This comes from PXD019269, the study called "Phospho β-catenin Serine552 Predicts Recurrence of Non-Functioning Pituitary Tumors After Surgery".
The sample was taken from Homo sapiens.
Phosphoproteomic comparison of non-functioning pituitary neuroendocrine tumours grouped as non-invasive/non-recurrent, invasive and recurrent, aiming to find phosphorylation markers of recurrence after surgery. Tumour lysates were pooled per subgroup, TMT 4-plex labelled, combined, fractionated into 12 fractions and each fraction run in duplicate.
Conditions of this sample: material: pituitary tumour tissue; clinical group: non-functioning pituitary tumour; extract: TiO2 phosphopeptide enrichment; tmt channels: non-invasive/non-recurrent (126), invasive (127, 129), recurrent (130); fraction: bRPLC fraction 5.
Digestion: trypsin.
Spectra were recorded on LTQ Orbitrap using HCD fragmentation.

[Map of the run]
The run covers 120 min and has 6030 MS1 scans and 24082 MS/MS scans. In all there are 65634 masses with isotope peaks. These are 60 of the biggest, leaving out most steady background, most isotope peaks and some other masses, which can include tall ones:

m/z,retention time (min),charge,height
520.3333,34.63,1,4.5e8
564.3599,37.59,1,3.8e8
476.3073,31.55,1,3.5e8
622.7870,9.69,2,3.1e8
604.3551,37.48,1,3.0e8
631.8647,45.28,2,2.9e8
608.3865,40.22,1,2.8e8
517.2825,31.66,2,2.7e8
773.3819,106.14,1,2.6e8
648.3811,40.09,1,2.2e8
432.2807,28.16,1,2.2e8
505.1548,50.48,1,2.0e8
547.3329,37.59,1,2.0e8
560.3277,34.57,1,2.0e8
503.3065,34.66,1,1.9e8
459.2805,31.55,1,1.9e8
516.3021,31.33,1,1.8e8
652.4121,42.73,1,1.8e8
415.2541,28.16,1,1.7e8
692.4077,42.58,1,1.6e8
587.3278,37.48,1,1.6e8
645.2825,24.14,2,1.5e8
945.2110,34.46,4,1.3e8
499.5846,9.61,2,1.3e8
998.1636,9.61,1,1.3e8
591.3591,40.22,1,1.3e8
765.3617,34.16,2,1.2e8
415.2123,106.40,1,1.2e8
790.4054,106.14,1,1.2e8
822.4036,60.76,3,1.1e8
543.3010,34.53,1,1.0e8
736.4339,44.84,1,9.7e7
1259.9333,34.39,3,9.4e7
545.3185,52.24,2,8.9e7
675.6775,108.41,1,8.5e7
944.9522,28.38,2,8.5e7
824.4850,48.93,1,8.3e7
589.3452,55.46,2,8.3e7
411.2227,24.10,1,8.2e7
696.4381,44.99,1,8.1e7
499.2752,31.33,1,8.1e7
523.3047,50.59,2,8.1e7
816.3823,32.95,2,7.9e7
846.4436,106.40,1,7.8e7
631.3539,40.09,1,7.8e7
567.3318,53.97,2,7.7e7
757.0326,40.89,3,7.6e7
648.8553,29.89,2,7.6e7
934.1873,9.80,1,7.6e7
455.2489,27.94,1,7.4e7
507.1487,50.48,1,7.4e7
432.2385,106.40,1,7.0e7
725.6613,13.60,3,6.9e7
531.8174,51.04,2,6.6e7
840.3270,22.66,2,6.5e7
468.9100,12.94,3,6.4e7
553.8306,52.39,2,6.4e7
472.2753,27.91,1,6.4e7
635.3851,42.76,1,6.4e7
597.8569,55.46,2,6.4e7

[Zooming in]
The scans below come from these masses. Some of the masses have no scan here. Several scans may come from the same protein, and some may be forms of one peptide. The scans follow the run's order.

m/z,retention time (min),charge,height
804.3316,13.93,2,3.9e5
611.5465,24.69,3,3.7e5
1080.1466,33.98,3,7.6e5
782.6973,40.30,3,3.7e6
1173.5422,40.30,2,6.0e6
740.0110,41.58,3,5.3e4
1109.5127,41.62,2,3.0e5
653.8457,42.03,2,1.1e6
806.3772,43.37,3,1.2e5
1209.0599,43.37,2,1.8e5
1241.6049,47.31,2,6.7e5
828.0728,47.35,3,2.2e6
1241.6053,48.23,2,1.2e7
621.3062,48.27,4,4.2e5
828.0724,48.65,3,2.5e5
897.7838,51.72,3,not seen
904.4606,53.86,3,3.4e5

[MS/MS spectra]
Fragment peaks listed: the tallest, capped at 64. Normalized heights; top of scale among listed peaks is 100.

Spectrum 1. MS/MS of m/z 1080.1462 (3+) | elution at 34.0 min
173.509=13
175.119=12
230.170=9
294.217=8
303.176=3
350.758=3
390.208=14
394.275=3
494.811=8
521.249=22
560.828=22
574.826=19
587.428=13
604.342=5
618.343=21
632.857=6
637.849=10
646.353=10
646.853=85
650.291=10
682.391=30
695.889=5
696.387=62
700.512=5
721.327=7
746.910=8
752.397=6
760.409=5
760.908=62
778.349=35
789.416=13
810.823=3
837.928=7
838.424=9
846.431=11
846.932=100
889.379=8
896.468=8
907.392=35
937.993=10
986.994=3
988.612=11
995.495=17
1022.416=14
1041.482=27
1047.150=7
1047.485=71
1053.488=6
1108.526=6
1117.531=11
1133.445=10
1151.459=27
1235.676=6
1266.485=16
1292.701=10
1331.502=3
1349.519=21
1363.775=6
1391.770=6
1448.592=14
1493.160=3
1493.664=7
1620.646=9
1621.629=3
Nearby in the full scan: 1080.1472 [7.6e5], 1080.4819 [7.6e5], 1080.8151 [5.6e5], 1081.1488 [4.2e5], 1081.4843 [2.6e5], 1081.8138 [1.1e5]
Proposed sequence: (+229.16)-K(+229.16)LSSNC(+57.02)SGVEGDVT(+79.97)DEDEGAEMSQR (99%)
Fragment assignments: y1 at 175.12, whole tag at 230.17, b1 2+ at 294.22, y2 at 303.18, b2 2+ at 350.76, y3 at 390.21, b3 2+ at 394.28, b5 2+ at 494.81, y4 at 521.25, b6 2+ at 574.83, b1 at 587.43, b7 2+ at 618.34, b8-H2O 2+ at 637.85, b8 2+ at 646.85, y5 at 650.29, b9 2+ at 696.39, b2 at 700.51, y6 at 721.33, b10-NH3 2+ at 752.40, b10 2+ at 760.91, y7 at 778.35, b11 2+ at 789.42, y15-H3PO4 2+ at 810.82, b12-H2O 2+ at 837.93, b12-NH3 2+ at 838.42, b12 2+ at 846.93, y8-H2O at 889.38, b13 2+ at 896.47, y8 at 907.39, b14-H3PO4 2+ at 937.99, b5 at 988.61, b15-H3PO4 2+ at 995.50, y9 at 1022.42, parent-H3PO4 3+ at 1047.49, b17-H3PO4 2+ at 1117.53, y10-H2O at 1133.45, y10 at 1151.46, b7 at 1235.68, y11 at 1266.49, b8 at 1292.70, y12-H3PO4 at 1349.52, a9 at 1363.78, b9 at 1391.77, y13-H3PO4 at 1448.59, y15-H3PO4 at 1620.65

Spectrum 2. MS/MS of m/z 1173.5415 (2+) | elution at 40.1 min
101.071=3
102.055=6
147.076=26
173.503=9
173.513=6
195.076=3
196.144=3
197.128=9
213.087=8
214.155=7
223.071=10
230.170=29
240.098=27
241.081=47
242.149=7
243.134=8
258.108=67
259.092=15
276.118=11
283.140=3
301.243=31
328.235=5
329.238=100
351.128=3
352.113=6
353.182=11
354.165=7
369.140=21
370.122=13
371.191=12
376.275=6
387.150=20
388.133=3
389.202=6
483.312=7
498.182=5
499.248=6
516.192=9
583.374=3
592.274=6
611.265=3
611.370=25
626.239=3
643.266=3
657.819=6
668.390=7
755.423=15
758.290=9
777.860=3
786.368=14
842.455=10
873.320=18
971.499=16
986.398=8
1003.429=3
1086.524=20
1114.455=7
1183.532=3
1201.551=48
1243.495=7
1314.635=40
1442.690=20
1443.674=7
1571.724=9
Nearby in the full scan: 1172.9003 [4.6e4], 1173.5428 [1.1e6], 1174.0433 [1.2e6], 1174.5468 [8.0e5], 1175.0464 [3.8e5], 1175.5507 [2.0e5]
Proposed sequence: (+229.16)-VPGQGSSEDDLQEEEQIEQ (99%)
Fragment assignments: imm. Q at 101.07, imm. E at 102.06, y1 at 147.08, int LQ-CO at 214.16, whole tag at 230.17, int LQ at 242.15, int IE at 243.13, y2-H2O at 258.11, y2-NH3 at 259.09, y2 at 276.12, int PGQ at 283.14, a1 at 301.24, b1 at 329.24, int QEE-H2O at 369.14, int EEE-H2O at 370.12, y3-H2O at 371.19, int QEE at 387.15, int EEE at 388.13, y3 at 389.20, b3 at 483.31, y4-H2O at 499.25, int QEEE at 516.19, a4 at 583.37, b4 at 611.37, b5 at 668.39, b6 at 755.42, b7 at 842.46, b8 at 971.50, b9 at 1086.52, b10-H2O at 1183.53, b10 at 1201.55, b11 at 1314.64, b12 at 1442.69, b13 at 1571.72

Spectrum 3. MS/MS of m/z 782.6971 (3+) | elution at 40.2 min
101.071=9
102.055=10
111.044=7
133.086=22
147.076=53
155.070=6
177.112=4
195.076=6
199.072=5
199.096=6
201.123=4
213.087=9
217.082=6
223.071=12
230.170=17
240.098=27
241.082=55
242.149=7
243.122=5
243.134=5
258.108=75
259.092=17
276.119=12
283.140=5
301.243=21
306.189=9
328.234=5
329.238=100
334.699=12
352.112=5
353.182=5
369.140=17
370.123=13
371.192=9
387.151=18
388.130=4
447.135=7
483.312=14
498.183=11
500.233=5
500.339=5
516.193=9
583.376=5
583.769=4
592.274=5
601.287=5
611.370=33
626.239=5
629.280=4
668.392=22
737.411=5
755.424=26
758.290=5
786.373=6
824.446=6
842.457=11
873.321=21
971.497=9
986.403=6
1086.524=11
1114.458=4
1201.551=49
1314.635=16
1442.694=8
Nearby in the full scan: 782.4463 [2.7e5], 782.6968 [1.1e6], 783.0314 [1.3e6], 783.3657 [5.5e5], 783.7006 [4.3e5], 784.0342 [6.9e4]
Same neutral mass as scan 2, in a different charge state and at about the same time. The peaks in common include that scan's b7, b8, b9, b10, b11, b12, y1 and y2.
Proposed sequence: (+229.16)-VPGQGSSEDDLQEEEQIEQ (99%)
Fragment assignments: imm. Q at 101.07, imm. E at 102.06, y1 at 147.08, int SE-H2O at 199.07, int SE at 217.08, whole tag at 230.17, int LQ at 242.15, int IE at 243.13, y2-H2O at 258.11, y2-NH3 at 259.09, y2 at 276.12, int PGQ at 283.14, a1 at 301.24, b1 at 329.24, int QEE-H2O at 369.14, y3-H2O at 371.19, int QEE at 387.15, int SEDD at 447.14, b3 at 483.31, y4-NH3 at 500.23, int QEEE at 516.19, a4 at 583.38, b4 at 611.37, y5-NH3 at 629.28, b5 at 668.39, b6-H2O at 737.41, b6 at 755.42, b7-H2O at 824.45, b7 at 842.46, b8 at 971.50, b9 at 1086.52, b10 at 1201.55, b11 at 1314.64, b12 at 1442.69

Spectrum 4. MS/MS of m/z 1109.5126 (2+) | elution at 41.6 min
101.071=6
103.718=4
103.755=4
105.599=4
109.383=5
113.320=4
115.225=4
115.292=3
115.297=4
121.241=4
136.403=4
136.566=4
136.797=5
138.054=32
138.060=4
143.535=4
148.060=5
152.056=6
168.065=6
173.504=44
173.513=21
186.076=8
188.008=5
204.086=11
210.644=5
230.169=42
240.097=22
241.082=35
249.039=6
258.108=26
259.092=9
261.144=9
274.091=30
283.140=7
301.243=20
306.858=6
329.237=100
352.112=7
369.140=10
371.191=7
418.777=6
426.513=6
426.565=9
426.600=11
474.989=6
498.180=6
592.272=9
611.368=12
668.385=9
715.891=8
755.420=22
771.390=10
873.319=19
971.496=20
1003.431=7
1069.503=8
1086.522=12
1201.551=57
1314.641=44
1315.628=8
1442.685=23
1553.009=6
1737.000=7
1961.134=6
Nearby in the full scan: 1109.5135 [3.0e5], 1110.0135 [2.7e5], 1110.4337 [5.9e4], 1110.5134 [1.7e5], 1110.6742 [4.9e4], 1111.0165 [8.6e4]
Compared with scan 2, this peptide measures about 128.06 Da lighter. Shared peaks include that scan's b4, b5, b6, b8, b9, b10, b11 and b12. Moved by the same mass: scan 2's y2 to 148.06 (y1 here), y3 to 261.14 (y2 here).
Proposed sequence: (+229.16)-VPGQGSSEDDLQEEEQIE (99%)
Fragment assignments: imm. Q at 101.07, y1 at 148.06, whole tag at 230.17, y2 at 261.14, int PGQ at 283.14, a1 at 301.24, b1 at 329.24, y3-H2O at 371.19, b4 at 611.37, b5 at 668.39, b6 at 755.42, b8 at 971.50, b9-NH3 at 1069.50, b9 at 1086.52, b10 at 1201.55, b11 at 1314.64, b12 at 1442.69

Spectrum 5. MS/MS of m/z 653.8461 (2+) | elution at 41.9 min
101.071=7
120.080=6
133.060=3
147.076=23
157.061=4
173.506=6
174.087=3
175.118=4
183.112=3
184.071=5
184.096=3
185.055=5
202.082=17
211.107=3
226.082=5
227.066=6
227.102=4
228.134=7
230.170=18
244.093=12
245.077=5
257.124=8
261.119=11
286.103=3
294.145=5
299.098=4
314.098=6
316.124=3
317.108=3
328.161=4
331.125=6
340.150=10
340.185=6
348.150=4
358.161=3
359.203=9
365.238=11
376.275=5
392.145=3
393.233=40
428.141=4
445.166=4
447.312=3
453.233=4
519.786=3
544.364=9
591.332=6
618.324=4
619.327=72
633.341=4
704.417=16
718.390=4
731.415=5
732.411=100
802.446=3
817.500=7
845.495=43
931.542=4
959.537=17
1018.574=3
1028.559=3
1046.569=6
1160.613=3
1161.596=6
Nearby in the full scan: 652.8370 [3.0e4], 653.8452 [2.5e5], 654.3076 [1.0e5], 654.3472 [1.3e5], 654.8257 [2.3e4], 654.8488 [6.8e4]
Proposed sequence: (+229.16)-YPEIINSNQ (99%)
Fragment assignments: imm. Q at 101.07, y1 at 147.08, int NS-CO at 174.09, int NS-H2O at 184.07, int NS at 202.08, int PE at 227.10, int IN at 228.13, whole tag at 230.17, y2-NH3 at 244.09, y2 at 261.12, int NSN at 316.12, y3-NH3 at 331.13, int PEI at 340.19, y3 at 348.15, a1 at 365.24, b1 at 393.23, y4-NH3 at 445.17, a3 at 591.33, b3 at 619.33, a4 at 704.42, b4 at 732.41, a5 at 817.50, b5 at 845.50, a6 at 931.54, b6 at 959.54, a7 at 1018.57, b7-H2O at 1028.56, b7 at 1046.57, b8 at 1160.61

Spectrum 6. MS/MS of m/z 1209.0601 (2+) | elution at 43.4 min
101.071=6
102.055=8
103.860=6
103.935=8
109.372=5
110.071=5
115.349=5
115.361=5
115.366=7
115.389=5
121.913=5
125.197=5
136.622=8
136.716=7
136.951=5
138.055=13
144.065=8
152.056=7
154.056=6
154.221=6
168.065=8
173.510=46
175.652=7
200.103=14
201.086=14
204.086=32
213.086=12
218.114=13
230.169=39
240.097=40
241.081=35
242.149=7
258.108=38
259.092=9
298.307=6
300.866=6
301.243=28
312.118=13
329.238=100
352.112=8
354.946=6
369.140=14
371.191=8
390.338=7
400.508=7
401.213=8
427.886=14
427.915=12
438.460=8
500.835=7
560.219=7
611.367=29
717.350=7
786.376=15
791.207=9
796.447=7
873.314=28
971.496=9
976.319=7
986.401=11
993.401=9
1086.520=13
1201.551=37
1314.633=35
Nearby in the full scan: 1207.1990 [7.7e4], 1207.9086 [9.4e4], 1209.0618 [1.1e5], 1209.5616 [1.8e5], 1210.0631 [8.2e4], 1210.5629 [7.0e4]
Compared with scan 3, the neutral mass is about 71.04 Da heavier. Shared peaks include scan 3's b1, b4, b8, b9, b10 and b11. Moved by the same mass: that scan's y1 to 218.11 (y2 here).
Proposed sequence: (+229.16)-VPGQGSSEDDLQEEEQIEQA (90%)
Fragment assignments: imm. Q at 101.07, imm. E at 102.06, y2-H2O at 200.10, y2-NH3 at 201.09, y2 at 218.11, whole tag at 230.17, a1 at 301.24, b1 at 329.24, int LQE at 371.19, b4 at 611.37, y6 at 717.35, b8 at 971.50, b9 at 1086.52, b10 at 1201.55, b11 at 1314.63

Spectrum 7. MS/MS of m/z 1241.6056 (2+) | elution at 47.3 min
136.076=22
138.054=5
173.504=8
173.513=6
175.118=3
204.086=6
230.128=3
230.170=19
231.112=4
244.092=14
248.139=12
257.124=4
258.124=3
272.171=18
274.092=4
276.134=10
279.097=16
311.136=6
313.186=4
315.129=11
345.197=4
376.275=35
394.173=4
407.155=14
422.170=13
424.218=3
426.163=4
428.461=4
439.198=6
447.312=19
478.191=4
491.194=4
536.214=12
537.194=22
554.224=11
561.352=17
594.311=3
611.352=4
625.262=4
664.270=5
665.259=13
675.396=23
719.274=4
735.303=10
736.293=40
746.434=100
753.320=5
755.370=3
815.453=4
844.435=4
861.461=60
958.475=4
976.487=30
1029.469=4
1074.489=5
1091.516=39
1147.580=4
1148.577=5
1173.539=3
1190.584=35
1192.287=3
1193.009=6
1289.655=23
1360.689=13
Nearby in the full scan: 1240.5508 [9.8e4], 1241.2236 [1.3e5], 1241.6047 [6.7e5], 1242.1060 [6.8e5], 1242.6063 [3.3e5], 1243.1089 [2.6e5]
Proposed sequence: QFYDQALQQAVVDDDANNAK(+229.16) (99%)
Fragment assignments: imm. Y at 136.08, whole tag at 230.17, int DQ at 244.09, a2 at 248.14, int QQ at 257.12, b2-H2O at 258.12, b2 at 276.13, int YD at 279.10, int FY at 311.14, int QAL at 313.19, int DQA at 315.13, y1 at 376.28, int YDQ at 407.16, b3-NH3 at 422.17, int FYD at 426.16, b3 at 439.20, y2 at 447.31, int YDQA at 478.19, b4-H2O at 536.21, b4-NH3 at 537.19, b4 at 554.22, y3 at 561.35, b5-H2O at 664.27, b5-NH3 at 665.26, y4 at 675.40, b6-H2O at 735.30, b6-NH3 at 736.29, y5 at 746.43, b6 at 753.32, y6-NH3 at 844.44, y6 at 861.46, y7-H2O at 958.48, y7 at 976.49, y8-NH3 at 1074.49, y8 at 1091.52, y9 at 1190.58, y10 at 1289.66, y11 at 1360.69

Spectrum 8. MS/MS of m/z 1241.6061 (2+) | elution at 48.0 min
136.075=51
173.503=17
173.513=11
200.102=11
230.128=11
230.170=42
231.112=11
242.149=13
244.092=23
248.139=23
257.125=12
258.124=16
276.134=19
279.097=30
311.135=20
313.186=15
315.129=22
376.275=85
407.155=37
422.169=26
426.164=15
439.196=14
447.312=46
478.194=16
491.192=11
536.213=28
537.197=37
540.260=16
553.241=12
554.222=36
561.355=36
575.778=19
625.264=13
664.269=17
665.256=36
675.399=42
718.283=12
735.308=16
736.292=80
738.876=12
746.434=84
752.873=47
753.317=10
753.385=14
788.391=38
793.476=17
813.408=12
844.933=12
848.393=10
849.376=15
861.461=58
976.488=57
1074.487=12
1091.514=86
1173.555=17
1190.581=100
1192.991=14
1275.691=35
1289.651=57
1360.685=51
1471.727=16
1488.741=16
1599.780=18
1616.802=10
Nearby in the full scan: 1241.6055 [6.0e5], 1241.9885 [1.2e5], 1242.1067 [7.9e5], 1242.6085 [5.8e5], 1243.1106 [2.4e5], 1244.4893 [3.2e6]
The same precursor as scan 7. Recurring here: that scan's y4, y5, y6, y7, y8, y9, y10 and y11.
Proposed sequence: QFYDQALQQAVVDDDANNAK(+229.16) (99%)
Fragment assignments: imm. Y at 136.08, int QA at 200.10, whole tag at 230.17, int LQ at 242.15, int DQ at 244.09, a2 at 248.14, int QQ at 257.13, b2-H2O at 258.12, b2 at 276.13, int YD at 279.10, int QAL at 313.19, int DQA at 315.13, y1 at 376.28, int YDQ at 407.16, b3-NH3 at 422.17, int FYD at 426.16, b3 at 439.20, y2 at 447.31, int YDQA at 478.19, b4-H2O at 536.21, b4-NH3 at 537.20, b4 at 554.22, y3 at 561.36, b5-H2O at 664.27, b5-NH3 at 665.26, y4 at 675.40, b6-H2O at 735.31, b6-NH3 at 736.29, y5 at 746.43, b6 at 753.32, b7-H2O at 848.39, b7-NH3 at 849.38, y6 at 861.46, y7 at 976.49, y8-NH3 at 1074.49, y8 at 1091.51, y9-NH3 at 1173.56, y9 at 1190.58, y10 at 1289.65, y11 at 1360.69, y12-NH3 at 1471.73, y12 at 1488.74, y13-NH3 at 1599.78, y13 at 1616.80

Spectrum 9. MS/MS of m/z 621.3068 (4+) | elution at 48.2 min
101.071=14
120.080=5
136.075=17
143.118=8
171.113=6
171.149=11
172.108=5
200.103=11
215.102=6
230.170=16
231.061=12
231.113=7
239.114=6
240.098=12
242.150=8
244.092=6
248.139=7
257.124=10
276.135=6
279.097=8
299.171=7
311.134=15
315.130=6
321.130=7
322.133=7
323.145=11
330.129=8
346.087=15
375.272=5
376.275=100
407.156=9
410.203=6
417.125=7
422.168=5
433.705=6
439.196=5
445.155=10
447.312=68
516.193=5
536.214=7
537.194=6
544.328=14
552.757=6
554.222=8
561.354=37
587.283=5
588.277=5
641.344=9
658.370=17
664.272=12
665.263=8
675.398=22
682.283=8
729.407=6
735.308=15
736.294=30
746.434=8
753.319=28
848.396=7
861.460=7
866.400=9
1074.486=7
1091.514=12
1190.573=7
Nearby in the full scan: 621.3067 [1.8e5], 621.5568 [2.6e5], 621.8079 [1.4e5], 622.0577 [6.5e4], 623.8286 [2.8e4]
The same neutral mass as scan 8, in a different charge state and at about the same time. The peaks in common include that scan's y1, y2, y3, y4, y5, y6, y8 and y9.
Proposed sequence: QFYDQALQQAVVDDDANNAK(+229.16) (99%)
Fragment assignments: a1 at 101.07, imm. F at 120.08, imm. Y at 136.08, int AV-CO at 143.12, int AV at 171.11, int QA-CO at 172.11, int QA at 200.10, int VD at 215.10, whole tag at 230.17, int DD at 231.06, int LQ at 242.15, int DQ at 244.09, a2 at 248.14, int QQ at 257.12, b2 at 276.14, int YD at 279.10, int QAV at 299.17, int DQA at 315.13, int VDD at 330.13, int DDD at 346.09, y1 at 376.28, int YDQ at 407.16, int DDDA at 417.13, b3-NH3 at 422.17, b3 at 439.20, int VDDD at 445.16, y2 at 447.31, b4-H2O at 536.21, b4-NH3 at 537.19, y3-NH3 at 544.33, b4 at 554.22, y3 at 561.35, y9-NH3 2+ at 587.28, y4-NH3 at 658.37, b5-H2O at 664.27, y4 at 675.40, b5 at 682.28, y5-NH3 at 729.41, b6-H2O at 735.31, b6-NH3 at 736.29, y5 at 746.43, b6 at 753.32, b7-H2O at 848.40, y6 at 861.46, b7 at 866.40, y8-NH3 at 1074.49, y8 at 1091.51, y9 at 1190.57

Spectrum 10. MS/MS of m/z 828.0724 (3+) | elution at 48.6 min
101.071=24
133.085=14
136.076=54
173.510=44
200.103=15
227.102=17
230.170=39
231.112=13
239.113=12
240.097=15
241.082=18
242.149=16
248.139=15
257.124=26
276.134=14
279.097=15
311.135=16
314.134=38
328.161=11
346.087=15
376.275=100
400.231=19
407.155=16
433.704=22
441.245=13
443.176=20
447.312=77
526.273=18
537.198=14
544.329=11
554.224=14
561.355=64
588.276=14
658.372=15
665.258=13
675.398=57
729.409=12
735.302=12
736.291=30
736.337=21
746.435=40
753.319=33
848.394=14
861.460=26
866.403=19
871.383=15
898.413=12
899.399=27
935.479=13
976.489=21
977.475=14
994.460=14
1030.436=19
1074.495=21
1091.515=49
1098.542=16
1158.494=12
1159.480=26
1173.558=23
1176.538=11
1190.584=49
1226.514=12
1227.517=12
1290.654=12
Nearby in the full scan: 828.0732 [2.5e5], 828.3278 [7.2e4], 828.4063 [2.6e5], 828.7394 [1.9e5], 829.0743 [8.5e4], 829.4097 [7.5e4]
The same neutral mass as scan 7, at another charge. The peaks in common include scan 7's y2, y3, y4, y5, y6, y7, y8 and y9.
Proposed sequence: QFYDQALQQAVVDDDANNAK(+229.16) (99%)
Fragment assignments: a1 at 101.07, imm. Y at 136.08, int QA at 200.10, whole tag at 230.17, int LQ at 242.15, a2 at 248.14, int QQ at 257.12, b2 at 276.13, int YD at 279.10, int QQA at 328.16, int DDD at 346.09, y1 at 376.28, int YDQ at 407.16, int QALQ at 441.25, y2 at 447.31, b4-NH3 at 537.20, y3-NH3 at 544.33, b4 at 554.22, y3 at 561.36, y4-NH3 at 658.37, b5-NH3 at 665.26, y4 at 675.40, y5-NH3 at 729.41, b6-H2O at 735.30, b6-NH3 at 736.29, y5 at 746.44, b6 at 753.32, b7-H2O at 848.39, y6 at 861.46, b7 at 866.40, y7 at 976.49, b8 at 994.46, y8-NH3 at 1074.50, y8 at 1091.52, y9-NH3 at 1173.56, b10-NH3 at 1176.54, y9 at 1190.58

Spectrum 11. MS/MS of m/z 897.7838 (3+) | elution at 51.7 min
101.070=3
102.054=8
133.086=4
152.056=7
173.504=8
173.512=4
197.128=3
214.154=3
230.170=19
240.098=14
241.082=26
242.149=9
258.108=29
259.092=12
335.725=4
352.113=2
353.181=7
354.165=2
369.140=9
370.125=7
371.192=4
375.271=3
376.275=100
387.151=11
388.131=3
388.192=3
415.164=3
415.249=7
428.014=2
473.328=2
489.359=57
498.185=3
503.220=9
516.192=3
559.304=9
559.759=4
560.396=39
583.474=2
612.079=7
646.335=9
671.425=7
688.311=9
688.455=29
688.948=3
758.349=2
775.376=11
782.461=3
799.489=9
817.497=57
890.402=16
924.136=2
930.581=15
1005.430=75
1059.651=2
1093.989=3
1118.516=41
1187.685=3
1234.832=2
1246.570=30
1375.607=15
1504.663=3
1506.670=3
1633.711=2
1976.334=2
Proposed sequence: (+229.16)-GQGSSEDDLQEEEQIEQAIK(+229.16) (99%)
Fragment assignments: imm. Q at 101.07, imm. E at 102.05, int LQ-CO at 214.15, whole tag at 230.17, int QE-H2O at 240.10, int EE-H2O at 241.08, int LQ at 242.15, int QE at 258.11, int EE at 259.09, int LQE-H2O at 353.18, int QEE-H2O at 369.14, int EEE-H2O at 370.13, int LQE at 371.19, y1 at 376.28, int QEE at 387.15, int EEE at 388.13, b2 at 415.25, y2 at 489.36, int QEEE at 516.19, b4 at 559.30, y3 at 560.40, b5 at 646.34, y4-NH3 at 671.43, y4 at 688.46, b6-NH3 at 758.35, b6 at 775.38, y5-H2O at 799.49, y5 at 817.50, b7 at 890.40, y6 at 930.58, b8 at 1005.43, b9 at 1118.52, y8 at 1187.69, b10 at 1246.57, b11 at 1375.61, b12 at 1504.66, b13 at 1633.71

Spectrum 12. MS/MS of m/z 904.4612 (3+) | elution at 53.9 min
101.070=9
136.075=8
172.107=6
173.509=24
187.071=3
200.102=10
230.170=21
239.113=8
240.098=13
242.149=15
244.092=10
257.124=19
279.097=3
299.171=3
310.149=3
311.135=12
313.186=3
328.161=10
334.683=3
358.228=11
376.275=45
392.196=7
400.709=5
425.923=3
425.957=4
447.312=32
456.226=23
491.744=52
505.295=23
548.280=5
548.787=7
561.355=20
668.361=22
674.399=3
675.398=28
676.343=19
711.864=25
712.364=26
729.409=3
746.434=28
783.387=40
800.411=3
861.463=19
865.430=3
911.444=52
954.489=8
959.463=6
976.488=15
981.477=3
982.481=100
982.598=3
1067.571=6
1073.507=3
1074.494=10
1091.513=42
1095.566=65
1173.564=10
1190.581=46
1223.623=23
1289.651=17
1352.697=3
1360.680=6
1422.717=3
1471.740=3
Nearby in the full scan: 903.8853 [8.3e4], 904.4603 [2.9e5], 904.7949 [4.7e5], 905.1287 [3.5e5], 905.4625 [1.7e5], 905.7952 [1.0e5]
Against scan 9, the neutral mass is about 229.16 Da heavier. Recurring here: that scan's y1, y2, y3, y4, y5, y6, y8 and y9. Shifted by that mass: scan 9's b2 to 505.30, b3 to 668.36, b4 to 783.39, b5 to 911.44, b6 to 982.48.
Proposed sequence: (+229.16)-QFYDQALQQAVVDDDANNAK(+229.16) (99%)
Fragment assignments: imm. Q at 101.07, imm. Y at 136.08, int QA-CO at 172.11, int DA at 187.07, int QA at 200.10, whole tag at 230.17, int LQ at 242.15, int DQ at 244.09, int QQ at 257.12, int YD at 279.10, int QAV at 299.17, int QAL at 313.19, int QQA at 328.16, b1 at 358.23, y1 at 376.28, y2 at 447.31, b2 at 505.30, y3 at 561.36, b3 at 668.36, y4 at 675.40, y5-NH3 at 729.41, y5 at 746.43, b4 at 783.39, y6 at 861.46, b5 at 911.44, a6 at 954.49, y7-NH3 at 959.46, y7 at 976.49, b6 at 982.48, a7 at 1067.57, y8-H2O at 1073.51, y8-NH3 at 1074.49, y8 at 1091.51, b7 at 1095.57, y9-NH3 at 1173.56, y9 at 1190.58, b8 at 1223.62, y10 at 1289.65, y11 at 1360.68, b10 at 1422.72

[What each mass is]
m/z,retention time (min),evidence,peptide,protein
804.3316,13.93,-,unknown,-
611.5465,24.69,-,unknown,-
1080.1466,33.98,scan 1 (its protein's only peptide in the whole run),(+229.16)-K(+229.16)LSSNC(+57.02)SGVEGDVT(+79.97)DEDEGAEMSQR,PLCL2 (rests on one peptide)
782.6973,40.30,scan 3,(+229.16)-VPGQGSSEDDLQEEEQIEQ,SCG2
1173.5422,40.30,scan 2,(+229.16)-VPGQGSSEDDLQEEEQIEQ,SCG2
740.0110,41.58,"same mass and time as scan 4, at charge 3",(+229.16)-VPGQGSSEDDLQEEEQIE,SCG2
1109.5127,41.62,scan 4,(+229.16)-VPGQGSSEDDLQEEEQIE,SCG2
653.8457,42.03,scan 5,(+229.16)-YPEIINSNQ,SCG2
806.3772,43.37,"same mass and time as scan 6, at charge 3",(+229.16)-VPGQGSSEDDLQEEEQIEQA,SCG2
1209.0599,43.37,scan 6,(+229.16)-VPGQGSSEDDLQEEEQIEQA,SCG2
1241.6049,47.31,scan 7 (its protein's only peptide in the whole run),QFYDQALQQAVVDDDANNAK(+229.16),CD81 (rests on one peptide)
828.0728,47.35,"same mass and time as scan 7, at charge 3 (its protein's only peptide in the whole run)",QFYDQALQQAVVDDDANNAK(+229.16),CD81 (rests on one peptide)
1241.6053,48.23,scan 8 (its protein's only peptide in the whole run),QFYDQALQQAVVDDDANNAK(+229.16),CD81 (rests on one peptide)
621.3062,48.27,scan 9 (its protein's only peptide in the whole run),QFYDQALQQAVVDDDANNAK(+229.16),CD81 (rests on one peptide)
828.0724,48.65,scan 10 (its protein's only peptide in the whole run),QFYDQALQQAVVDDDANNAK(+229.16),CD81 (rests on one peptide)
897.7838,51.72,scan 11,(+229.16)-GQGSSEDDLQEEEQIEQAIK(+229.16),SCG2
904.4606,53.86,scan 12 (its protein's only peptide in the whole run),(+229.16)-QFYDQALQQAVVDDDANNAK(+229.16),CD81 (rests on one peptide)

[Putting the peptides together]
- Scans 2, 3, 4, 5, 6 and 11: 5 peptides of Secretogranin-2 (SCG2, P13521). These scans cover residues 515-523 and 527-548 of its 617 residues.